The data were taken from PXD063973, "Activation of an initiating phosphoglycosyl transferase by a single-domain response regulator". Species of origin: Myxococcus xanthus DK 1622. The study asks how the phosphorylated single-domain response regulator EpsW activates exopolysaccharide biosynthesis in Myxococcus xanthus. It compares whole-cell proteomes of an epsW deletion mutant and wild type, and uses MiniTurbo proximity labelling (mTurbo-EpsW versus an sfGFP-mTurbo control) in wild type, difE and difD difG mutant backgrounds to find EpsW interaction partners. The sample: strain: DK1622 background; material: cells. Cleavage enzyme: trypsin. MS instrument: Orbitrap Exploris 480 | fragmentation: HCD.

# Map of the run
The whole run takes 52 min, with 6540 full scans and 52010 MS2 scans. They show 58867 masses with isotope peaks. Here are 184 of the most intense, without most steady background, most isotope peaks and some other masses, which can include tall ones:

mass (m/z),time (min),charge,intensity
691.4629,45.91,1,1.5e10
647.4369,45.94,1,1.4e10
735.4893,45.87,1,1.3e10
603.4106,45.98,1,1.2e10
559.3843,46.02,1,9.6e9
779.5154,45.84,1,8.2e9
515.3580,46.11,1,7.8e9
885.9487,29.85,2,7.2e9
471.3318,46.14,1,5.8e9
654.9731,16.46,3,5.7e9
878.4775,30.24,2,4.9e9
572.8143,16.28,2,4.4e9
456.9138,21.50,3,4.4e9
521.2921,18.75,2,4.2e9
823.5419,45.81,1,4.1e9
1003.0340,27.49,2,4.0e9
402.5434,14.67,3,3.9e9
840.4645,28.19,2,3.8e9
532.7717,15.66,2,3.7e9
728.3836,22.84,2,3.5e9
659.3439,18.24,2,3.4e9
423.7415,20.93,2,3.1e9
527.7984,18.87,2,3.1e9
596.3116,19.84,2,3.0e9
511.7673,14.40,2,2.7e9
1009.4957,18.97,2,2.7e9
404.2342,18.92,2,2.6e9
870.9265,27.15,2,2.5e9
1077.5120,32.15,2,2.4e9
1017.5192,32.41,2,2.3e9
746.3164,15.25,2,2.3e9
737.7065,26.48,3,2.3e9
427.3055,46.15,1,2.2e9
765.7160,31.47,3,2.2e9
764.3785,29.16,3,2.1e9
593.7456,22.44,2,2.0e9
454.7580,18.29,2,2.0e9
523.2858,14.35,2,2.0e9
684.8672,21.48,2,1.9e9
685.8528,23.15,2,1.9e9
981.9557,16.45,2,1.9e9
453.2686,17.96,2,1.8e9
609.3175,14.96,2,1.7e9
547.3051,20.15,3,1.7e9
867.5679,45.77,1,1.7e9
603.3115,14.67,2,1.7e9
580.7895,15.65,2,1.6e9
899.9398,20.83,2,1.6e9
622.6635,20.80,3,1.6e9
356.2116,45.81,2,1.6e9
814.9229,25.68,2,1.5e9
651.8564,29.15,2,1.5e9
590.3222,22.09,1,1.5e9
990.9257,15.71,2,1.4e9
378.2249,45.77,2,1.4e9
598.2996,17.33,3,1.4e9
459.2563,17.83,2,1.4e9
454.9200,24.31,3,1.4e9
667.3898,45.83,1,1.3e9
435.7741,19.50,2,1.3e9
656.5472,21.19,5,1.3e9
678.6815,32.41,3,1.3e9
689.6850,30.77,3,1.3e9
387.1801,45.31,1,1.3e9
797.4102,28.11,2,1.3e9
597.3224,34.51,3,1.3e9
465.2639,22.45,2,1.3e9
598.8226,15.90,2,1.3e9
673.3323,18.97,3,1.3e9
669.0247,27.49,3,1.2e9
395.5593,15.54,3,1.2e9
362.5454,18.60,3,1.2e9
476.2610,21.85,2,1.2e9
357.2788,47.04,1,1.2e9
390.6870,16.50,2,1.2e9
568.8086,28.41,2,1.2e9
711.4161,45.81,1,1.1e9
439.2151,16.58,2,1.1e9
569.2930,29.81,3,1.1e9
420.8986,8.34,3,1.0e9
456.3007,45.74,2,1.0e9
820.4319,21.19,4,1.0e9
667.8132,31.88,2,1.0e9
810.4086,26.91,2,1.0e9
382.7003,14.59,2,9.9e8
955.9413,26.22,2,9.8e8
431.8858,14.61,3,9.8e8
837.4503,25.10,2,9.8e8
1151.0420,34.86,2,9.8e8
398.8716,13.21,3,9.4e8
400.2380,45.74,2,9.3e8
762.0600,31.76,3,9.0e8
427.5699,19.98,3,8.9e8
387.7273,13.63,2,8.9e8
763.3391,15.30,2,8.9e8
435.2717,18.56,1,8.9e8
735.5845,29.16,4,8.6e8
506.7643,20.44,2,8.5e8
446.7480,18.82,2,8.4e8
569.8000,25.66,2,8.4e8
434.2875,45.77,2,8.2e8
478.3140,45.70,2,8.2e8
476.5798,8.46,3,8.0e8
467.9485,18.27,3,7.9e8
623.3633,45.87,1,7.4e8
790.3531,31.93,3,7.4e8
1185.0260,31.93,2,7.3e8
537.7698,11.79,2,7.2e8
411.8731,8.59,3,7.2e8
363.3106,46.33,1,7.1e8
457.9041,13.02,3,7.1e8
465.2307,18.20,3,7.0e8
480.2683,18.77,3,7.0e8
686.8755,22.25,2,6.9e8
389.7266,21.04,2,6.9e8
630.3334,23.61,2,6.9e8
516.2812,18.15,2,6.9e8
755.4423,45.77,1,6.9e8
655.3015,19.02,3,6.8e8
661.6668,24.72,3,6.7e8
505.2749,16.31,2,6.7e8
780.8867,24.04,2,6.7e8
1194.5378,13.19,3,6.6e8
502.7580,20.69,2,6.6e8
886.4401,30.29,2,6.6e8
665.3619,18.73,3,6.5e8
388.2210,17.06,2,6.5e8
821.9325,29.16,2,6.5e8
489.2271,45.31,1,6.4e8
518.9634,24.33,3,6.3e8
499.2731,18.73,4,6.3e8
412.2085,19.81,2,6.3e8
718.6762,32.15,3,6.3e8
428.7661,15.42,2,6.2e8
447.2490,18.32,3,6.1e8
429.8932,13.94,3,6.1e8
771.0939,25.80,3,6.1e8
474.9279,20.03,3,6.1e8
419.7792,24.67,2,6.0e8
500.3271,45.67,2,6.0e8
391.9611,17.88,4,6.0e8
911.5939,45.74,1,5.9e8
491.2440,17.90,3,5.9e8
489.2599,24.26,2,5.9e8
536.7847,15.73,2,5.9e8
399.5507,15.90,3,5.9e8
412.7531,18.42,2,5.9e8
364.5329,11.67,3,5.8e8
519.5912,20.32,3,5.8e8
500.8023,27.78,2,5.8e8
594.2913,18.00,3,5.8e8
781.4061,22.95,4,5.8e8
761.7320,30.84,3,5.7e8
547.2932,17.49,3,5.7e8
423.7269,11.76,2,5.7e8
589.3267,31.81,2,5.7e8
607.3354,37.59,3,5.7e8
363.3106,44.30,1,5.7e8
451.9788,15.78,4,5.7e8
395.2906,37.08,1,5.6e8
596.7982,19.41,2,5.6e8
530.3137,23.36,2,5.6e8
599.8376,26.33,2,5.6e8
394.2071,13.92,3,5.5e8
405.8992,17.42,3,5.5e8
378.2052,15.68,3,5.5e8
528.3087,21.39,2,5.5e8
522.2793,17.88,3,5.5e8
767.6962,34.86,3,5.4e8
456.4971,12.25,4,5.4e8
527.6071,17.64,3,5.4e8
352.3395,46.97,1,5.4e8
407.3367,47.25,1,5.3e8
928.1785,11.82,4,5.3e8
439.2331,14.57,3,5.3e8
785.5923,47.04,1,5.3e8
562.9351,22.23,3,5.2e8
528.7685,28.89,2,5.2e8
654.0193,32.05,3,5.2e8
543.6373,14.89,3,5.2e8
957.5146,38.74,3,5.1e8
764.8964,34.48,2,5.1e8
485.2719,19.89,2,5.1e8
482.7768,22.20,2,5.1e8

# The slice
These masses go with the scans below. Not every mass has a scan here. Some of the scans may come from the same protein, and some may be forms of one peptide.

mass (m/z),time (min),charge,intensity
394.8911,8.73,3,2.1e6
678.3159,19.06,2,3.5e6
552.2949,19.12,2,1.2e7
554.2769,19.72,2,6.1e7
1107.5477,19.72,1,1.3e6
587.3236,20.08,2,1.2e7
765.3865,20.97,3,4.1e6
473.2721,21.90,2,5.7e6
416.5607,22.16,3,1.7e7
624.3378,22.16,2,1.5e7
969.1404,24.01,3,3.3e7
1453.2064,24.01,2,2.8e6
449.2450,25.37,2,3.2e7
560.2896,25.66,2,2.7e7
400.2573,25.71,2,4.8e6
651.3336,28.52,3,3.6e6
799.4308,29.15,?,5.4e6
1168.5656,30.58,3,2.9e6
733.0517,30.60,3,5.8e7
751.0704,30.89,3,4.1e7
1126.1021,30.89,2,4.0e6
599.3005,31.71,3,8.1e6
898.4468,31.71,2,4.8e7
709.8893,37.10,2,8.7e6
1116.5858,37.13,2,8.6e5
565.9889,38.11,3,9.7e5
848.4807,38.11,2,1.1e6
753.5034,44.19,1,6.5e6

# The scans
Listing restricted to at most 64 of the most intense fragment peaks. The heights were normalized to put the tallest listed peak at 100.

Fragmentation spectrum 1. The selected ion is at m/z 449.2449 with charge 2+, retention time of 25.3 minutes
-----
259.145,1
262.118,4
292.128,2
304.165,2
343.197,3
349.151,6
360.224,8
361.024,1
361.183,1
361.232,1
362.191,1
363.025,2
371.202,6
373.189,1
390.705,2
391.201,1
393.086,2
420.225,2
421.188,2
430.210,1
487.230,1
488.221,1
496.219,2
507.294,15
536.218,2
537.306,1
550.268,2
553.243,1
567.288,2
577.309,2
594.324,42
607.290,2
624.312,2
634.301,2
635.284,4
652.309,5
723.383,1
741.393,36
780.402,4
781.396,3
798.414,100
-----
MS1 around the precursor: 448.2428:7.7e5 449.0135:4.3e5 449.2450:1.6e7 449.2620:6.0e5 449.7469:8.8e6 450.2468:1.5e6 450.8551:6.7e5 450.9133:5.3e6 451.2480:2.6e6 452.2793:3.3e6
Peaks accounted for:
798.414,y7
594.324,y5
741.393,y6
507.294,y4
360.224,y3
349.151,internal SFN
371.202,y6++
652.309,b6
780.402,y7-H2O
262.118,internal FN
635.284,b6-NH3
343.197,y3-NH3
781.396,y7-NH3
292.128,internal GFS
496.219,internal FSFN
390.705,y7-H2O++
634.301,b6-H2O
624.312,a6
304.165,b3
373.189,b4-H2O
391.201,b4
723.383,y6-H2O
362.191,y6-H2O++
Candidates:
1. VGFSFNVK 0.99
Source protein: D-alanine-D-alanine ligase family protein (MXAN_4097, Q1D4Z8)

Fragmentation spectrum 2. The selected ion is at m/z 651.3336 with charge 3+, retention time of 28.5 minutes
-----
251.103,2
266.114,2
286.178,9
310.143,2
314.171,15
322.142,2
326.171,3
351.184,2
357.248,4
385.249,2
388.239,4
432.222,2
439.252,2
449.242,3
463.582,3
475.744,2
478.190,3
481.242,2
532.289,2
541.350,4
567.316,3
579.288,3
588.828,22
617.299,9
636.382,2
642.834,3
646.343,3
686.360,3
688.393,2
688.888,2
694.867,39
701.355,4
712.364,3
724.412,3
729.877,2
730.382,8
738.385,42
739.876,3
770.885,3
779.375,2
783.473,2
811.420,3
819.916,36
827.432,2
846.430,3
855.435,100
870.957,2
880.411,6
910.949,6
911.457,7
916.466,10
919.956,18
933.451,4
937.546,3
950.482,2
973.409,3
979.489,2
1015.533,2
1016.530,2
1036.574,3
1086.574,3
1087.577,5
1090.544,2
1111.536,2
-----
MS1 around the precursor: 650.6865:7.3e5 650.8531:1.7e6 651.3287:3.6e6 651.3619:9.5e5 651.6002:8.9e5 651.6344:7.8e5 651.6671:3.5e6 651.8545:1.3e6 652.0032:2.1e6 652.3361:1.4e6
Peaks accounted for:
855.435,y15++
738.385,y13++
694.867,y12++
819.916,y14++
588.828,y10++
919.956,y16++
314.171,b3
286.178,a3
911.457,y16-H2O++ isotope
910.949,y16-H2O++
933.451,y8-NH3
388.239,y3
686.360,y12-NH3++
846.430,y15-H2O++
646.343,y11++
326.171,internal PDL
439.252,internal PDLI
532.289,y9++
322.142,internal AYS
251.103,internal YS
950.482,y8
475.744,y8++
729.877,y13-NH3++
Candidates:
1. LEAYSPDLIFNTAEGRR 0.99
Source protein: D-alanine-D-alanine ligase family protein (MXAN_4097, Q1D4Z8)
Probably co-isolated: TGHEDAYQAVTEAFDAAR [z=3] - y4 432.222, y5 579.288, y7 779.375, y8 880.411, y9 979.489

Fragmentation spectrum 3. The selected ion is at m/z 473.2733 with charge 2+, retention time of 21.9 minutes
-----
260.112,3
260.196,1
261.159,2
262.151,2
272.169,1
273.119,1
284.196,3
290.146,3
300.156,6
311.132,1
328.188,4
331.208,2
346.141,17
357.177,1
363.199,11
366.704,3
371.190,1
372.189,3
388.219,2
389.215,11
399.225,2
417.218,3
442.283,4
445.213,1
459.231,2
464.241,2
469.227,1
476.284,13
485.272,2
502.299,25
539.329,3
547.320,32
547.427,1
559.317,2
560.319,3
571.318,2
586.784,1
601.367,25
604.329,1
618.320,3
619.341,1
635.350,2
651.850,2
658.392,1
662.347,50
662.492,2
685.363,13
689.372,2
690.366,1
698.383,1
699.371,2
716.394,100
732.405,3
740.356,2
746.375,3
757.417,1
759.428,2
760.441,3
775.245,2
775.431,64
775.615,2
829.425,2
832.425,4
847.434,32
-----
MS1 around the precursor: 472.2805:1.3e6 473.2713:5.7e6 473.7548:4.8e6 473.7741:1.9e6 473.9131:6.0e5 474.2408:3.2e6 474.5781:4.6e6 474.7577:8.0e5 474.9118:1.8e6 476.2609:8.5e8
Peaks accounted for:
775.431,y7
662.347,y6
547.320,y5
476.284,y4
363.199,y3
300.156,internal LDA
328.188,internal VLD
284.196,b3
388.219,y7++
262.151,y2
399.225,b4
757.417,y7-H2O
Candidates:
1. AVLDALTSR 0.99
Source protein: non-specific serine/threonine protein kinase (MXAN_2680, Q1D8X6)
Probably co-isolated: VMDVLVDR [z=2] - y2 290.146, b3 346.141, y3 389.215, b4 445.213, y4 502.299, y5 601.367, y6 716.394, y7 847.434

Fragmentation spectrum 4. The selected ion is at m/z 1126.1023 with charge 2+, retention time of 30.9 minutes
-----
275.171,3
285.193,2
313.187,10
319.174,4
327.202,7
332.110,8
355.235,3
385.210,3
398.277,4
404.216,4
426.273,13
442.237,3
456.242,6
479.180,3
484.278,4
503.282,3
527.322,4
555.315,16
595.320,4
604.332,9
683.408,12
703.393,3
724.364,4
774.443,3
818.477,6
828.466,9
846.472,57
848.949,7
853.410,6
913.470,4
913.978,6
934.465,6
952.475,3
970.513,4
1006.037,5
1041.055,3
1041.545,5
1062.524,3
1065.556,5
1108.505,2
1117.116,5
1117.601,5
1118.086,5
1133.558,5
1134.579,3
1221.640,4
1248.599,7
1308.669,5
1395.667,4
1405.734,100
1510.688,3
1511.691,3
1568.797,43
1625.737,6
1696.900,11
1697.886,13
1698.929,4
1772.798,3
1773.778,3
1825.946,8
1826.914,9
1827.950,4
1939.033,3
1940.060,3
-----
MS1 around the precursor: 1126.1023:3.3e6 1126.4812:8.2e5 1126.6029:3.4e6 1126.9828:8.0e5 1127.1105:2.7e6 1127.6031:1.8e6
Peaks accounted for:
1405.734,y13
846.472,b8
1568.797,y14
555.315,b6
426.273,b5
683.408,b7
1696.900,y15
313.187,b4
828.466,b8-H2O
1825.946,y16
327.202,internal AAAL
848.949,y15++
913.978,y16++ isotope
934.465,y8-H2O
853.410,y7
818.477,a8
1117.601,p-NH3++
1308.669,y12
1065.556,y9
913.470,y16++
595.320,y5
1221.640,y11
319.174,y3
398.277,a5
527.322,a6
724.364,y6
952.475,y8
385.210,internal AALE
1041.055,y19++
1939.033,y17
285.193,a4
Candidates:
1. VAAALEKYPSGVLVEEYISGR 0.99
Source protein: D-alanine-D-alanine ligase family protein (MXAN_4097, Q1D4Z8)
Probably co-isolated: SDEFFDDFDAQC[Carbamidomethyl]AVTVEGAK [z=2] - y3 275.171, b3 332.110, y4 404.216, b4 479.180, y5 503.282, y6 604.332, y10 1062.524, y11 1133.558, y13 1395.667, y14 1510.688

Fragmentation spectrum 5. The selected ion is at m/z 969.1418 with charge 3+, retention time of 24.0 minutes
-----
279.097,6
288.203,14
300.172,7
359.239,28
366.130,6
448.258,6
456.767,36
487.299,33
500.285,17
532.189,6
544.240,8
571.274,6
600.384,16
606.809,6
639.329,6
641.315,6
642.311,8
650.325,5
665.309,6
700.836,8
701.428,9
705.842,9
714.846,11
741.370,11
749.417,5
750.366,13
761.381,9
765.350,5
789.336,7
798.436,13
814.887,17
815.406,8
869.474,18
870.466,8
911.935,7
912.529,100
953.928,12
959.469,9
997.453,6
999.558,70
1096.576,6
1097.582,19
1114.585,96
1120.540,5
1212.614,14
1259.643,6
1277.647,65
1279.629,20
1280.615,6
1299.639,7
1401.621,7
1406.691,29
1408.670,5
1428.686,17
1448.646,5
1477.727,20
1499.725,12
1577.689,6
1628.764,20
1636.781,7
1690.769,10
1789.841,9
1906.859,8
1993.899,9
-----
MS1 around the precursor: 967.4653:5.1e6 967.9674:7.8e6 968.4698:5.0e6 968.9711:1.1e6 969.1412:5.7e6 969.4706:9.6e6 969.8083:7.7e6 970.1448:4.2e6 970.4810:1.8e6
Peaks accounted for:
912.529,y8
1114.585,y10
999.558,y9
1277.647,y11
456.767,y8++
487.299,y4
1406.691,y12
359.239,y3
1477.727,y13
1628.764,b16
1097.582,b11
869.474,b9
500.285,y9++
814.887,b16++
1428.686,b14
600.384,y5
1212.614,b12
288.203,y2
798.436,b8
750.366,b15++
1499.725,b15
953.928,b18++
714.846,b14++
705.842,b14-H2O++
1993.899,b19
701.428,y6
1906.859,b18
1299.639,b13
639.329,y11++
606.809,b12++
997.453,b19++
1096.576,y10-H2O
279.097,internal YD
448.258,y8-NH3++
571.274,internal PTATAE
641.315,b13-H2O++
366.130,internal YDS
1259.643,y11-H2O
650.325,b13++
Candidates:
1. VKPTATAEAVEDSEAEYDSPNTLQAIR 0.99
Source protein: D-alanine-D-alanine ligase family protein (MXAN_4097, Q1D4Z8)

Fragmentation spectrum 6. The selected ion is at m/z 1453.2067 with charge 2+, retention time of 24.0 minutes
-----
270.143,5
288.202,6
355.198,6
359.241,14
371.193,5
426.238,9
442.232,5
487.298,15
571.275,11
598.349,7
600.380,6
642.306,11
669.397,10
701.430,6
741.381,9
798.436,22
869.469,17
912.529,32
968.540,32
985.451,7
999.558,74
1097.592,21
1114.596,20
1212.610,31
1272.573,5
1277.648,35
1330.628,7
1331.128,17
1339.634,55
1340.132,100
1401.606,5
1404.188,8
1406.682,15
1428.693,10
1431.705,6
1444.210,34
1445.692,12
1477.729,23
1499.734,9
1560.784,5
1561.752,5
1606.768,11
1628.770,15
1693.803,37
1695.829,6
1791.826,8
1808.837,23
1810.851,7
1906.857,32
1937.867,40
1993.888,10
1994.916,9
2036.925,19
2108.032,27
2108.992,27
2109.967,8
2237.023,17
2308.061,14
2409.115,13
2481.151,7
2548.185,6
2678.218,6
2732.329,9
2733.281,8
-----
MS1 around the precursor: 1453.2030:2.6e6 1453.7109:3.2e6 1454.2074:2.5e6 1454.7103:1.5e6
Same neutral mass as scan 5, in a different charge state and at about the same time. Recurring here: scan 5's y5, y6, y8, y9, y10, y11, y12 and y13.
Peaks accounted for:
1340.132,y25++ isotope
999.558,y9
1339.634,y25++
1937.867,y17
1693.803,y15
1277.648,y11
1444.210,p-H2O++
1906.857,b18
912.529,y8
968.540,b10
1212.610,b12
1808.837,y16
1477.729,y13
798.436,b8
1097.592,b11
1114.596,y10
2036.925,y18
2237.023,y20
869.469,b9
1331.128,y25-NH3++
1628.770,b16
487.298,y4
1406.682,y12
2308.061,y21
359.241,y3
2409.115,y22
571.275,internal PTATAE
1606.768,y14
669.397,b7
1993.888,b19
1428.693,b14
1499.734,b15
426.238,internal PNTL
1791.826,b17
1330.628,y25-H2O++
598.349,b6
600.380,y5
701.430,y6
288.202,y2
2678.218,y25
371.193,internal PTAT
442.232,internal PTATA
270.143,internal PTA
Candidates:
1. VKPTATAEAVEDSEAEYDSPNTLQAIR 0.99
Source protein: D-alanine-D-alanine ligase family protein (MXAN_4097, Q1D4Z8)

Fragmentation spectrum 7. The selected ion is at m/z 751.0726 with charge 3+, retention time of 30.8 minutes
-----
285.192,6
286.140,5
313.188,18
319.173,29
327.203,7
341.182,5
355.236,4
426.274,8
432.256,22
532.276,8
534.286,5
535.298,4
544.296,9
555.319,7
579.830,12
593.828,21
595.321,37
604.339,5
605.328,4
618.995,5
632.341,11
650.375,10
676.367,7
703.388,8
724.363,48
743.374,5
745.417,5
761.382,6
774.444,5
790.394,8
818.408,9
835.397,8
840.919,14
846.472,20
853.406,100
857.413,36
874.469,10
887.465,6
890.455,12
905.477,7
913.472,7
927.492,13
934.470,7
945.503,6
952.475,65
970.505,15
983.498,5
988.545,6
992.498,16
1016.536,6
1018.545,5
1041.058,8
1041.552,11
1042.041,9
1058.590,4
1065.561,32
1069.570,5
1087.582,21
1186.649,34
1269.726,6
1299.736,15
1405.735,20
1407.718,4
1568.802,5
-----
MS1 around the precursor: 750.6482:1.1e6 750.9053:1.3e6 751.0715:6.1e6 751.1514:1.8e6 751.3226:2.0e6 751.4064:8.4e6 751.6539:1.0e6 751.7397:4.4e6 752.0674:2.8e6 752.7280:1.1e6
Same neutral mass as scan 4, in a different charge state and at about the same time. The peaks in common include scan 4's y6, y7, y8, y9, y13, y14, y16++ and y19++.
Peaks accounted for:
853.406,y7
952.475,y8
724.363,y6
595.321,y5
1186.649,b12
1065.561,y9
319.173,y3
432.256,y4
1087.582,b11
593.828,b12++
1405.735,y13
846.472,b8
313.188,b4
1299.736,b13
1041.552,y19++ isotope
650.375,b13++
544.296,b11++
426.274,b5
835.397,y7-H2O
1041.058,y19++
327.203,internal AAAL
913.472,y16++
934.470,y8-H2O
555.319,b6
285.192,a4
1069.570,b11-H2O
1568.802,y14
341.182,internal PSGV
Candidates:
1. VAAALEKYPSGVLVEEYISGR 0.99
Source protein: D-alanine-D-alanine ligase family protein (MXAN_4097, Q1D4Z8)

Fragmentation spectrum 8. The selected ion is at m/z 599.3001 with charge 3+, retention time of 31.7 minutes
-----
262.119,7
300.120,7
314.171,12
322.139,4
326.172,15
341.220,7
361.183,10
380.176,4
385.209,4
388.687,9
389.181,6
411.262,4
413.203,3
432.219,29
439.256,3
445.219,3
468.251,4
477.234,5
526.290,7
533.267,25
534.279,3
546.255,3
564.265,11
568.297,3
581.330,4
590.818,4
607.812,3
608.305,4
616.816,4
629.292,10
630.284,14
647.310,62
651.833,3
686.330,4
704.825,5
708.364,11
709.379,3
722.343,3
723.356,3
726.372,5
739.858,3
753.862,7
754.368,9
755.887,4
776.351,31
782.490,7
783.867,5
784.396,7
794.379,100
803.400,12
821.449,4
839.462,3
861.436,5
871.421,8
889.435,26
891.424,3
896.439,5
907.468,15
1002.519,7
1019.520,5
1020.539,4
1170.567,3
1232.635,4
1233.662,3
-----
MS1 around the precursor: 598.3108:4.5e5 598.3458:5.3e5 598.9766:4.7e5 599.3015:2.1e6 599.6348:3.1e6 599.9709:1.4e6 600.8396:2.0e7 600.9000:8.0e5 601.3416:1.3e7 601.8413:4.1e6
Compared with scan 2, the neutral mass is about 156.10 Da lighter. The peaks in common include that scan's b3. Shifted by that mass, divided by the ion's charge: that scan's y8 to 794.379 (y7 here), y11++ to 568.297 (y10++ here), y12++ to 616.816 (y11++ here).
Peaks accounted for:
794.379,y7
647.310,y6
776.351,b7
432.219,y4
889.435,b8
533.267,y5
326.172,internal PDL
907.468,y8
630.284,y6-NH3
314.171,b3
564.265,b5
361.183,y3
629.292,y6-H2O
388.687,y7-H2O++
871.421,b8-H2O
300.120,internal SPD
262.119,internal FN
1002.519,b9
389.181,y7-NH3++
477.234,b4
861.436,a8
1020.539,y9
616.816,y11++
322.139,internal AYS
1232.635,y11
608.305,y11-NH3++
568.297,y10++
546.255,b5-H2O
413.203,internal SPDL
607.812,y11-H2O++
439.256,internal PDLI
Candidates:
1. LEAYSPDLIFNTAEGR 0.99
Source protein: D-alanine-D-alanine ligase family protein (MXAN_4097, Q1D4Z8)

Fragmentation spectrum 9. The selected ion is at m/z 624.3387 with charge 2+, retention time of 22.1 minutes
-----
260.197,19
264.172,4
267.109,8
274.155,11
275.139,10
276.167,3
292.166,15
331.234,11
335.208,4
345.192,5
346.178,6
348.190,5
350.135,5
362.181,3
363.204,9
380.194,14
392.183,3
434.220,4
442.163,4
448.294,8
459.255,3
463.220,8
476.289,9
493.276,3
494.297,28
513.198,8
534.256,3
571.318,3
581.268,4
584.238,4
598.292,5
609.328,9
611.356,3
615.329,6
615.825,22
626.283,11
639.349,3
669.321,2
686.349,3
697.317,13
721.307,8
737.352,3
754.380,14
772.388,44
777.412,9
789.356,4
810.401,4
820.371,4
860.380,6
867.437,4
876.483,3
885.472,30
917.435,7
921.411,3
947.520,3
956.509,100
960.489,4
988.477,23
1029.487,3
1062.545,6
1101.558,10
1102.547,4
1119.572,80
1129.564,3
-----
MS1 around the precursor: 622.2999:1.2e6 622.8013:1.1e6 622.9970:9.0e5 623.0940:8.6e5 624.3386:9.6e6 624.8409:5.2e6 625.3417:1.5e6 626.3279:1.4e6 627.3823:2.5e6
Peaks accounted for:
956.509,y8
1119.572,y9
772.388,y6
885.472,y7
494.297,y4
988.477,b8
615.825,p-NH3++
260.197,y2
292.166,b2
754.380,b6
331.234,y3
274.155,b2-H2O
1101.558,b9
275.139,b2-NH3
609.328,y5
363.204,b3
476.289,b4
463.220,internal AIYD
513.198,internal YDYA
448.294,a4
917.435,b7
346.178,b3-NH3
615.329,p-H2O++
345.192,b3-H2O
348.190,internal YAI
350.135,internal DYA
442.163,internal YDY
1102.547,y9-NH3
264.172,a2
960.489,a8
335.208,a3
737.352,b6-NH3
639.349,b5
392.183,internal IYD
459.255,b4-NH3
611.356,a5
Candidates:
1. KYAIYDYALK 0.99
Source protein: D-alanine-D-alanine ligase family protein (MXAN_4097, Q1D4Z8)

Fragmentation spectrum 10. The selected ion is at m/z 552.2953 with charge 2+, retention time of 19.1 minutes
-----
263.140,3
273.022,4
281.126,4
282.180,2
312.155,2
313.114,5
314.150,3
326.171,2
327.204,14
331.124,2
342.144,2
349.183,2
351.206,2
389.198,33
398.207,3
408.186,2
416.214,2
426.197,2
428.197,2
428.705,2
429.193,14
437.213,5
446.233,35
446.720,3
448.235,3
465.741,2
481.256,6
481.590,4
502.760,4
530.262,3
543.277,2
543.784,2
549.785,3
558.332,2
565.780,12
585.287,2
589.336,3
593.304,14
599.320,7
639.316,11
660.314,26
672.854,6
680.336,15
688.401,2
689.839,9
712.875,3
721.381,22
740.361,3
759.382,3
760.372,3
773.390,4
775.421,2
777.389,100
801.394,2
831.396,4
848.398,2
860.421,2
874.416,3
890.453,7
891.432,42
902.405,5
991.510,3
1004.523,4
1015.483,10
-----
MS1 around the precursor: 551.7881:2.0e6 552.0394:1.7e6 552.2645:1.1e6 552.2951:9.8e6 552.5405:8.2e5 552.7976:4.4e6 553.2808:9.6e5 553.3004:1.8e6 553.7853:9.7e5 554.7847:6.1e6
Peaks accounted for:
777.389,y7
891.432,y8
446.233,y4
389.198,y7++
680.336,y6
593.304,y5
327.204,b3
437.213,y8-H2O++
502.760,y9++
1004.523,y9
759.382,y7-H2O
349.183,y3
543.784,p-NH3++
Candidates:
1. VLNPSFPSSR 0.99
Source protein: non-specific serine/threonine protein kinase (MXAN_2680, Q1D8X6)

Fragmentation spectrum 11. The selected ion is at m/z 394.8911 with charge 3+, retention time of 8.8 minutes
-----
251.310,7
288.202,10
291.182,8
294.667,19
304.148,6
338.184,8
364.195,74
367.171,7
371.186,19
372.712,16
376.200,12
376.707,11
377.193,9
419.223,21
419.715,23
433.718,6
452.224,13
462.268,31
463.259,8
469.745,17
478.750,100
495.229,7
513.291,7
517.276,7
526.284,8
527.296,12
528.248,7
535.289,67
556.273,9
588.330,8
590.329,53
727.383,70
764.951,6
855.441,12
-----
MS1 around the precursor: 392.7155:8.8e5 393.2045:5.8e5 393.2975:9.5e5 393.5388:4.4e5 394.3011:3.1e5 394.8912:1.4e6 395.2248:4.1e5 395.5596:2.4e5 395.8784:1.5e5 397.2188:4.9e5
Peaks accounted for:
478.750,y8++
364.195,y6++
727.383,y6
535.289,y9++
590.329,y5
462.268,y4
419.715,y7-NH3++
419.223,y7-H2O++
469.745,y8-H2O++
855.441,y7
288.202,y2
526.284,y9-H2O++
367.171,internal TQH
495.229,internal TQHQ
Candidates:
1. IITQHQSSIR 0.99
Source protein: KAP NTPase domain-containing protein (MXAN_2894, Q1D8B8)

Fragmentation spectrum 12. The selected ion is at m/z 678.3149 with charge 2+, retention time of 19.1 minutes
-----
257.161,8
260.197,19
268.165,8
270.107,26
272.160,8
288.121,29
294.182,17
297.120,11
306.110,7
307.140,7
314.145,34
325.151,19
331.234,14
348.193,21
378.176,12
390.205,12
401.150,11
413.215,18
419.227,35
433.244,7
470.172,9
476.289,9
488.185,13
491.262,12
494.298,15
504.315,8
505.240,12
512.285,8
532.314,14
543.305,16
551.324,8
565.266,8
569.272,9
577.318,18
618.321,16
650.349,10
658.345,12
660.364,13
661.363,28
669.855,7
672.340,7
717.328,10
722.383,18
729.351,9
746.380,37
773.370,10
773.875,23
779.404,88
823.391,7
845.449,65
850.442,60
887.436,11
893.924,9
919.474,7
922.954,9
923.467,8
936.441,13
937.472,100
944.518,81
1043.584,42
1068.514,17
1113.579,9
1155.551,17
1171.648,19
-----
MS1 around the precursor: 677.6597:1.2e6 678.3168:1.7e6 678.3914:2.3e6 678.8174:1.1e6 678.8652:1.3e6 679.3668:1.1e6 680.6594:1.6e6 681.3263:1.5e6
Peaks accounted for:
937.472,y10
779.404,y8
850.442,y9
288.121,b3
270.107,b3-H2O
722.383,y7
294.182,y2
1155.551,y12
1068.514,y11
488.185,b5-H2O
390.205,y8++
401.150,b4-H2O
569.272,y12-H2O++
551.324,y5
306.110,internal SMS
Candidates:
1. EASMSAGGNSGIFK 0.98
Source protein: non-specific serine/threonine protein kinase (MXAN_2680, Q1D8X6)
Probably co-isolated: GQQVVVQLDTNR [z=2] - b3 314.145, b4 413.215, y4 505.240, b5 512.285, y5 618.321, y6 746.380, y7 845.449, y8 944.518, y9 1043.584, y10 1171.648

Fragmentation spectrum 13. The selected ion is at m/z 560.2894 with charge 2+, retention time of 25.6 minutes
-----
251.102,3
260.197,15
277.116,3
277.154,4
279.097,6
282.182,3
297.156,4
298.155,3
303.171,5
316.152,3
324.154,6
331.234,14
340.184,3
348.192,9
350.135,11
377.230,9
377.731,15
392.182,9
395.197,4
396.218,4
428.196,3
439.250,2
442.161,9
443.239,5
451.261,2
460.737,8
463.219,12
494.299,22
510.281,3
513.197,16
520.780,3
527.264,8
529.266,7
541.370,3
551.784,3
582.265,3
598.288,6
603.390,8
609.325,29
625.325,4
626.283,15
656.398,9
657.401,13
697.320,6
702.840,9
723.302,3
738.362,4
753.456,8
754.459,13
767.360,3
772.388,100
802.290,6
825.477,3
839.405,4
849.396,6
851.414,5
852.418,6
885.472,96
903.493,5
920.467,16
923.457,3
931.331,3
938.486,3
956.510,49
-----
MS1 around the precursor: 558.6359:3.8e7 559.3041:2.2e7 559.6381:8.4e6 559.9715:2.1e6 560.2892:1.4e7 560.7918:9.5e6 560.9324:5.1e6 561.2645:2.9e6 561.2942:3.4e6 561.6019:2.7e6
Against scan 9, this peptide measures about 128.10 Da lighter. The peaks in common include scan 9's y2, y3, y4, y5, y6, y7 and y8. Moved by the same mass: that scan's b4 to 348.192 (b3 here), b6 to 626.283 (b5 here).
Peaks accounted for:
772.388,y6
885.472,y7
956.510,y8
609.325,y5
494.299,y4
513.197,internal YDYA
626.283,b5
260.197,y2
331.234,y3
463.219,internal AIYD
350.135,internal DYA
348.192,b3
392.182,internal IYD
442.161,internal YDY
279.097,internal YD
598.288,a5
443.239,y7++
277.154,internal IY
251.102,internal YD-CO
Candidates:
1. YAIYDYALK 0.99
Source protein: D-alanine-D-alanine ligase family protein (MXAN_4097, Q1D4Z8)

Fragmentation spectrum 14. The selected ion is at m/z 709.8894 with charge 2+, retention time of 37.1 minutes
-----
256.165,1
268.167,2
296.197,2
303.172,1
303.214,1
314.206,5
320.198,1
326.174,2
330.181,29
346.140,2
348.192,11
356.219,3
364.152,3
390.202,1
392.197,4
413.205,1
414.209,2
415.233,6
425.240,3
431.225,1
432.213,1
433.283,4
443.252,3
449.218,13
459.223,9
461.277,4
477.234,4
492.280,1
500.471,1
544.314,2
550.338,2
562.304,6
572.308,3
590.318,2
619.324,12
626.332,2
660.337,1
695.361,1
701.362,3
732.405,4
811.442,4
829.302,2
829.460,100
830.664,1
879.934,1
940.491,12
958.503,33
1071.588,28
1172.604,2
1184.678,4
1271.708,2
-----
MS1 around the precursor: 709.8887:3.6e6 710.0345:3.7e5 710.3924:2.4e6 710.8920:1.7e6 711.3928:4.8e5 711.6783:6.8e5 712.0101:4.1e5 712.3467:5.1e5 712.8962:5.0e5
Peaks accounted for:
829.460,y9
958.503,y10
330.181,b3-H2O
1071.588,y11
449.218,y5
619.324,y7
940.491,y10-H2O
348.192,b3
415.233,y9++
562.304,y6
314.206,internal SIL
461.277,b4
1184.678,y12
732.405,y8
433.283,a4
392.197,y4
572.308,b5-H2O
443.252,internal SILE
356.219,internal ILE
1271.708,y13
296.197,internal SIL-H2O
268.167,internal PLG
590.318,b5
320.198,a3
Candidates:
1. FSILEPLGIGGMGK 0.99
Source protein: non-specific serine/threonine protein kinase (MXAN_2680, Q1D8X6)

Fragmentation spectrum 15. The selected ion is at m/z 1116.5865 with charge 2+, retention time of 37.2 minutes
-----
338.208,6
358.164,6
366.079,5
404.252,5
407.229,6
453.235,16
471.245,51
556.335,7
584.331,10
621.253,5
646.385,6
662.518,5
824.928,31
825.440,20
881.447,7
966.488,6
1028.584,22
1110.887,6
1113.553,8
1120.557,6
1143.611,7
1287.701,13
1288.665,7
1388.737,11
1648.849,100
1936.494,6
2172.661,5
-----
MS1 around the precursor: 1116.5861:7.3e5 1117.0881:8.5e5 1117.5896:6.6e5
Peaks accounted for:
1648.849,y16
471.245,b4
824.928,y16++
1028.584,y10
453.235,b4-H2O
1287.701,y13
1388.737,y14
584.331,b5
1143.611,y11
556.335,a5
646.385,y6
338.208,b3-H2O
621.253,internal PYTGSD
Candidates:
1. ELLDIPYTGSDPATLSIALDK 0.90
Source protein: D-alanine-D-alanine ligase family protein (MXAN_4097, Q1D4Z8)

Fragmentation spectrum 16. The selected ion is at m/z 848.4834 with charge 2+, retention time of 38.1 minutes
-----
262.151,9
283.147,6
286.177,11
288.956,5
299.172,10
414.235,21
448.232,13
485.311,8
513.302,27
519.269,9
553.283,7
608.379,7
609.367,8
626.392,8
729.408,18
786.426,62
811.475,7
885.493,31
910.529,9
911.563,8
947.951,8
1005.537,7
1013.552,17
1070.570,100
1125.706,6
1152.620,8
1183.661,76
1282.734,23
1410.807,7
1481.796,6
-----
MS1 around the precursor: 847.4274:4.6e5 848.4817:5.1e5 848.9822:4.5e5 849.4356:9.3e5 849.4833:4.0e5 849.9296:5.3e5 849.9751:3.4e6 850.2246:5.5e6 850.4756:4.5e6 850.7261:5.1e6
Peaks accounted for:
1070.570,y10
1183.661,y11
786.426,y7
885.493,y8
513.302,b5
1282.734,y12
414.235,b4
729.408,y6
1013.552,y9
448.232,y3
286.177,b3
299.172,internal AQV
910.529,b9
262.151,y2
519.269,y4
485.311,a5
609.367,b6-NH3
626.392,b6
1410.807,y13
811.475,b8
608.379,b6-H2O
Candidates:
1. TLAQVLGQVGPLAWSR 0.99
Source protein: non-specific serine/threonine protein kinase (MXAN_2680, Q1D8X6)

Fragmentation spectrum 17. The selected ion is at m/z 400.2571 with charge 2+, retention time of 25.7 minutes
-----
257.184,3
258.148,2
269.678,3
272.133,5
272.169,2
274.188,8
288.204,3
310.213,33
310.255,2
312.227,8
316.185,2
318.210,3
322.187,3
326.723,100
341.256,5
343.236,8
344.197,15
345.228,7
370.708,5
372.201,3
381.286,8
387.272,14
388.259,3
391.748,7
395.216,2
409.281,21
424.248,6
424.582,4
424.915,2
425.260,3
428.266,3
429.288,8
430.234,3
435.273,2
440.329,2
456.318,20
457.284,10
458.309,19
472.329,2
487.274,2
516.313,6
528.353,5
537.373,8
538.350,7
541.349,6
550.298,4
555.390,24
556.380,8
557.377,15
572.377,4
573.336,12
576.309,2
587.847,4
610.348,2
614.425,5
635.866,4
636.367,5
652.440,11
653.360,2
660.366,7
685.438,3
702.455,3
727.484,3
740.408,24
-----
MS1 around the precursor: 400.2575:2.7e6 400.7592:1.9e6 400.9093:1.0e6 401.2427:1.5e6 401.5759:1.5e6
Peaks accounted for:
326.723,y6++
310.213,internal PVI
555.390,y5
409.281,internal PVIV
456.318,y4
344.197,b3
652.440,y6
457.284,b4
343.236,y3
537.373,internal PVIVK
312.227,internal VIV
429.288,a4
391.748,p-NH3++
341.256,internal IVK
318.210,y6-NH3++
Candidates:
1. FPVIVKP 0.90
Source protein: D-alanine-D-alanine ligase family protein (MXAN_4097, Q1D4Z8)

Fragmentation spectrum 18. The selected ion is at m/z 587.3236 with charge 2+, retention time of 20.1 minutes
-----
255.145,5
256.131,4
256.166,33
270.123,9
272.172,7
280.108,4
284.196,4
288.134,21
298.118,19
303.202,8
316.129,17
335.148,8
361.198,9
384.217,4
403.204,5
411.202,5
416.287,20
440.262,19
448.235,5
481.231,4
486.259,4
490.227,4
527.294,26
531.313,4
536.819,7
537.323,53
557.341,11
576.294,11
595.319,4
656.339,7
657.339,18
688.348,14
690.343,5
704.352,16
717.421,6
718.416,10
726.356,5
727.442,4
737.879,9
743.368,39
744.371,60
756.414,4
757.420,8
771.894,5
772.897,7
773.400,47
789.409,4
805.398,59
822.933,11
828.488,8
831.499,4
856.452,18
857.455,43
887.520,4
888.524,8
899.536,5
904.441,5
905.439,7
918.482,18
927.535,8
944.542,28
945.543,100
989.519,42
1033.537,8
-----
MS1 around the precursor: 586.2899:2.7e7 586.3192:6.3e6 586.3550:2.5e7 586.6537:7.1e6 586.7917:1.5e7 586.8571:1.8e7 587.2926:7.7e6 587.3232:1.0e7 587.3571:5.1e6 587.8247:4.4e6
Peaks accounted for:
805.398,y6
989.519,y8
256.166,b3
918.482,y7
704.352,y5
576.294,y4
335.148,y2
448.235,y3
403.204,y6++
486.259,y8-H2O++
Candidates:
1. AIAITQQIC[Carbamidomethyl]R 0.99
Source protein: non-specific serine/threonine protein kinase (MXAN_2680, Q1D8X6)
Probably co-isolated: EWLSESPAPR [z=2] - y2 272.172, b2 316.129, y4 440.262, y5 527.294, y6 656.339, y7 743.368, y8 856.452

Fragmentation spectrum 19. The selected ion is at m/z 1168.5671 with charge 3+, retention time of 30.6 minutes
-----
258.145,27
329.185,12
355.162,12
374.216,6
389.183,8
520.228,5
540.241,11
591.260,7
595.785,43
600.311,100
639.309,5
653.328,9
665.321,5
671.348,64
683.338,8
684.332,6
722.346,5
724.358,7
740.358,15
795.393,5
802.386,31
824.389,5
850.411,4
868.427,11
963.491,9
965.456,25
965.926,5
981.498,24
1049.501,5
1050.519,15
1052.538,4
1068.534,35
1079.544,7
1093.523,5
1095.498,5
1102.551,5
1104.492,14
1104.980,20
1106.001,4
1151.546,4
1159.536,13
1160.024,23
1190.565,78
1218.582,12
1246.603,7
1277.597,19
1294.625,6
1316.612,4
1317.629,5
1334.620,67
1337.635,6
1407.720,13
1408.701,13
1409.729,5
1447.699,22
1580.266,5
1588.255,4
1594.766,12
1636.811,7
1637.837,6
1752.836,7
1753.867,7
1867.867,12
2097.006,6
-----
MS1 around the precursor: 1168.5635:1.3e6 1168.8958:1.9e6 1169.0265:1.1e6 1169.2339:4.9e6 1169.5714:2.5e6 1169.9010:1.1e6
Peaks accounted for:
600.311,y5
1190.565,y10
1334.620,y12
671.348,y6
595.785,y10++
1068.534,b11
802.386,y7
258.145,b3
965.456,y8
981.498,b10
1447.699,y13
1277.597,y11
1050.519,b11-H2O
740.358,b8
1407.720,b14
355.162,internal PQE
329.185,b4
1218.582,y22++
1594.766,y14
1867.867,y17
868.427,b9
540.241,internal PQEGQ
653.328,y6-H2O
963.491,b10-H2O
683.338,b7
389.183,internal PQY
1752.836,y16
591.260,internal PQYMA
1636.811,b16
724.358,y13++
2097.006,y19
1294.625,b13
374.216,y3
665.321,b7-H2O
722.346,b8-H2O
1093.523,y9
639.309,y11++
1316.612,y12-H2O
1588.255,y29++
850.411,b9-H2O
Candidates:
1. SVAAPQEGQLSPEITQN[Deamidated]GTFLGSPQYMAPEQAR 0.98
Source protein: non-specific serine/threonine protein kinase (MXAN_2680, Q1D8X6)

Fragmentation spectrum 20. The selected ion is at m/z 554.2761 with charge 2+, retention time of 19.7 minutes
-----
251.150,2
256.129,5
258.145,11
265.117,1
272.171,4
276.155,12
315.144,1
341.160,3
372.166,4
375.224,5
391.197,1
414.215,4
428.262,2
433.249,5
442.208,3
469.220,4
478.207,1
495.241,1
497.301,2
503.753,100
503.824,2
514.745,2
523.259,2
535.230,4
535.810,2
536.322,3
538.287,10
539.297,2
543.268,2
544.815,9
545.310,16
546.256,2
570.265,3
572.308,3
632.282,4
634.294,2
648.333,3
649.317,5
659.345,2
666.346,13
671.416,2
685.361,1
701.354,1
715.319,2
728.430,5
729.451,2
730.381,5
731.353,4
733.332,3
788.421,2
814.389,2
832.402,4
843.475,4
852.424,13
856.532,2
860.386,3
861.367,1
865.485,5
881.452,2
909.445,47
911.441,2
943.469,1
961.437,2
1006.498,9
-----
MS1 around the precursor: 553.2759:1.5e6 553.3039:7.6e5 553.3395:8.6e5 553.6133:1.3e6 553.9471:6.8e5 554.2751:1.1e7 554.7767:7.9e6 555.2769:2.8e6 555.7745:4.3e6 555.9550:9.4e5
Peaks accounted for:
503.753,y8++
909.445,y7
666.346,y5
852.424,y6
276.155,y2
258.145,y2-H2O
538.287,y4
1006.498,y8
375.224,y3
649.317,y5-NH3
256.129,b3
469.220,internal PGWQ
731.353,internal PGWQYV
535.230,internal GWQY
632.282,internal PGWQY
414.215,a4
372.166,internal GWQ
832.402,b7
733.332,b6
570.265,b5
341.160,internal PGW
648.333,y5-H2O
442.208,b4
715.319,b6-H2O
961.437,b8
814.389,b7-H2O
315.144,internal WQ
391.197,internal QYV
478.207,internal WQY
495.241,y8-NH3++
Candidates:
1. TPGWQYVEK 0.99
Source protein: D-alanine-D-alanine ligase family protein (MXAN_4097, Q1D4Z8)

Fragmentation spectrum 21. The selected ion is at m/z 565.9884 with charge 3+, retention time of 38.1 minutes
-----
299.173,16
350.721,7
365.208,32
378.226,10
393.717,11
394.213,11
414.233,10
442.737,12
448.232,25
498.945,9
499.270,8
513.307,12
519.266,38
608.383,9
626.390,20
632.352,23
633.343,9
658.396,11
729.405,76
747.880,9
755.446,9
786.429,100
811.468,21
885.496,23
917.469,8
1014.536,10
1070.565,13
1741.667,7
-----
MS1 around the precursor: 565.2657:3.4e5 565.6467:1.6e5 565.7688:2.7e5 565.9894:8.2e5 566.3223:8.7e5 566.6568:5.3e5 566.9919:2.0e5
Same neutral mass as scan 16, at another charge and at about the same time. Recurring here: that scan's b6, b8, y3, y4, y6, y7, y8 and y10.
Peaks accounted for:
786.429,y7
729.405,y6
519.266,y4
365.208,y6++
448.232,y3
632.352,y5
885.496,y8
811.468,b8
626.390,b6
299.173,internal AQV
1070.565,y10
513.307,b5
393.717,y7++
414.233,b4
633.343,y12-NH3++
608.383,b6-H2O
Candidates:
1. TLAQVLGQVGPLAWSR 0.99
Source protein: non-specific serine/threonine protein kinase (MXAN_2680, Q1D8X6)

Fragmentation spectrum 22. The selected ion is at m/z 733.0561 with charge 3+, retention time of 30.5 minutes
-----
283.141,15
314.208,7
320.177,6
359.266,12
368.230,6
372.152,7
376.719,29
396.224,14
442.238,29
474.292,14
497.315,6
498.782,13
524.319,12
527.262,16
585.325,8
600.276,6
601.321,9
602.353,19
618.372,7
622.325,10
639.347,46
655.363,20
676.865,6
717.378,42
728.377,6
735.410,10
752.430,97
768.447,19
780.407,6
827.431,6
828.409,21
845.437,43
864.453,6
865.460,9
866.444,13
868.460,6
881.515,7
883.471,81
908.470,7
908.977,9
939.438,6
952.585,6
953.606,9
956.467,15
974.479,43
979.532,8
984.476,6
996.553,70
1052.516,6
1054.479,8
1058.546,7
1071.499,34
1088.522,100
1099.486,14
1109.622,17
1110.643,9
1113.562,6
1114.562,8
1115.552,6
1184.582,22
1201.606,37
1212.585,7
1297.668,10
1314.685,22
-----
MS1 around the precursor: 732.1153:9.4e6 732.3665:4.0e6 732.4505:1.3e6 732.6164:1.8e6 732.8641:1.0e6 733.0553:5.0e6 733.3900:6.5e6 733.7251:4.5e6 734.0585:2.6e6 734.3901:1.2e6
Peaks accounted for:
1088.522,y9
752.430,b7
883.471,b8
996.553,b9
639.347,b6
974.479,y8
845.437,y7
717.378,y6
1201.606,y10
1071.499,y9-NH3
376.719,b7++
442.238,b8++
1314.685,y11
1184.582,y10-NH3
828.409,y7-NH3
602.353,y5
527.262,internal PANIM
956.467,y8-H2O
283.141,internal PAN
474.292,y4
396.224,internal PANI
498.782,b9++
866.444,b8-NH3
359.266,y3
1297.668,y11-NH3
735.410,b7-NH3
622.325,b6-NH3
865.460,b8-H2O
979.532,b9-NH3
585.325,y5-NH3
372.152,internal NEQ
827.431,y7-H2O
676.865,b12++
320.177,b6++
Candidates:
1. DLKPANIMLLNEQDQDLVK 0.99
Source protein: non-specific serine/threonine protein kinase (MXAN_2680, Q1D8X6)

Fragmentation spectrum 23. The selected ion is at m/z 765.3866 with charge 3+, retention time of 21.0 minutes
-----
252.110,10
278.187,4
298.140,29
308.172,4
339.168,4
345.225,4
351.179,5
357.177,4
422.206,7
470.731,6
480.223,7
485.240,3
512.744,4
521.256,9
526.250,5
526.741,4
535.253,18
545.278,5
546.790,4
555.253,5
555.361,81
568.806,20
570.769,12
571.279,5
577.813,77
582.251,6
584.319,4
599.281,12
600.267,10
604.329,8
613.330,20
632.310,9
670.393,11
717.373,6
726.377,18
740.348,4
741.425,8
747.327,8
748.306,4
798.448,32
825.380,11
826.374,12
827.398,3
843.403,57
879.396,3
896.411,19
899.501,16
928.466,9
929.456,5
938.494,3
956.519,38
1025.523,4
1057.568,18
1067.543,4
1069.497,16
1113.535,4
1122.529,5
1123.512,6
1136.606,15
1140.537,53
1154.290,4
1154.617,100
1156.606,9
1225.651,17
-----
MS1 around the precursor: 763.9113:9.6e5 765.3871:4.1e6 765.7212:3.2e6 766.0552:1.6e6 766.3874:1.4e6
Peaks accounted for:
1154.617,y12
555.361,y5
577.813,y12++
843.403,b8
1140.537,b11
956.519,y10
798.448,y8
298.140,internal PEA
613.330,y13++
568.806,y12-H2O++
726.377,y15++
535.253,b10++
1057.568,y11
1225.651,y13
899.501,y9
1069.497,b10
1136.606,y12-H2O
570.769,b11++
826.374,b8-NH3
670.393,y6
632.310,b6
604.329,y13-H2O++
741.425,y7
422.206,b8++
717.373,y15-H2O++
1123.512,b11-NH3
470.731,b9++
1122.529,b11-H2O
545.278,b5
526.250,b10-H2O++
278.187,y5++
526.741,b10-NH3++
357.177,internal PTGT
1025.523,y21++
740.348,b15-NH3++
345.225,y3
485.240,internal PTGTGA
938.494,y10-H2O
Candidates:
1. MIKGDSPNPEAPTGTGADPLIGR 0.99
Source protein: non-specific serine/threonine protein kinase (MXAN_2680, Q1D8X6)

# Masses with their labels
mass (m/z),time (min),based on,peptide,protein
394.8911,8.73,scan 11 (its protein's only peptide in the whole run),IITQHQSSIR,KAP NTPase domain-containing protein (Q1D8B8) (rests on one peptide)
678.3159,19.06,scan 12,EASMSAGGNSGIFK,non-specific serine/threonine protein kinase (Q1D8X6)
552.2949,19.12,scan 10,VLNPSFPSSR,non-specific serine/threonine protein kinase (Q1D8X6)
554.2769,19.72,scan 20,TPGWQYVEK,D-alanine-D-alanine ligase family protein (Q1D4Z8)
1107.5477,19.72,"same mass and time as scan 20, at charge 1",TPGWQYVEK,D-alanine-D-alanine ligase family protein (Q1D4Z8)
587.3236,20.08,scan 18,AIAITQQIC[Carbamidomethyl]R,non-specific serine/threonine protein kinase (Q1D8X6)
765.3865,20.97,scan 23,MIKGDSPNPEAPTGTGADPLIGR,non-specific serine/threonine protein kinase (Q1D8X6)
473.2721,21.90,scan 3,AVLDALTSR,non-specific serine/threonine protein kinase (Q1D8X6)
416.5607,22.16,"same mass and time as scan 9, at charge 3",KYAIYDYALK,D-alanine-D-alanine ligase family protein (Q1D4Z8)
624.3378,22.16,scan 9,KYAIYDYALK,D-alanine-D-alanine ligase family protein (Q1D4Z8)
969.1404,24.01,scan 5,VKPTATAEAVEDSEAEYDSPNTLQAIR,D-alanine-D-alanine ligase family protein (Q1D4Z8)
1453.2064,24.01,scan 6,VKPTATAEAVEDSEAEYDSPNTLQAIR,D-alanine-D-alanine ligase family protein (Q1D4Z8)
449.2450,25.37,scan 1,VGFSFNVK,D-alanine-D-alanine ligase family protein (Q1D4Z8)
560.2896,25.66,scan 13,YAIYDYALK,D-alanine-D-alanine ligase family protein (Q1D4Z8)
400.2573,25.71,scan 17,FPVIVKP,D-alanine-D-alanine ligase family protein (Q1D4Z8)
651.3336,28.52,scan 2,LEAYSPDLIFNTAEGRR,D-alanine-D-alanine ligase family protein (Q1D4Z8)
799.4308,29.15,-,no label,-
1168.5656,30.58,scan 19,SVAAPQEGQLSPEITQN[Deamidated]GTFLGSPQYMAPEQAR,non-specific serine/threonine protein kinase (Q1D8X6)
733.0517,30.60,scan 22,DLKPANIMLLNEQDQDLVK,non-specific serine/threonine protein kinase (Q1D8X6)
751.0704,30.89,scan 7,VAAALEKYPSGVLVEEYISGR,D-alanine-D-alanine ligase family protein (Q1D4Z8)
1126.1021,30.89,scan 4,VAAALEKYPSGVLVEEYISGR,D-alanine-D-alanine ligase family protein (Q1D4Z8)
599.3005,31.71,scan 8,LEAYSPDLIFNTAEGR,D-alanine-D-alanine ligase family protein (Q1D4Z8)
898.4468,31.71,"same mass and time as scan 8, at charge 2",LEAYSPDLIFNTAEGR,D-alanine-D-alanine ligase family protein (Q1D4Z8)
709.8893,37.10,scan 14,FSILEPLGIGGMGK,non-specific serine/threonine protein kinase (Q1D8X6)
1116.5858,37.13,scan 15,ELLDIPYTGSDPATLSIALDK,D-alanine-D-alanine ligase family protein (Q1D4Z8)
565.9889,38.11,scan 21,TLAQVLGQVGPLAWSR,non-specific serine/threonine protein kinase (Q1D8X6)
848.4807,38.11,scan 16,TLAQVLGQVGPLAWSR,non-specific serine/threonine protein kinase (Q1D8X6)
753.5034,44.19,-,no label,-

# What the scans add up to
- Scans 1, 2, 4, 5, 6, 7, 8, 9, 13, 15, 17 and 20: 10 peptides of D-alanine-D-alanine ligase family protein (MXAN_4097, Q1D4Z8). These scans cover residues 56-72, 119-127, 138-144, 169-189, 223-232, 348-355, 357-383 and 435-455 of its 729 residues.
- Scans 3, 10, 12, 14, 16, 18, 19, 21, 22 and 23: 9 peptides of non-specific serine/threonine protein kinase (MXAN_2680, Q1D8X6). These scans cover residues 1-23, 29-42, 59-68, 116-141, 155-173, 182-214, 301-314 and 650-658 of its 685 residues.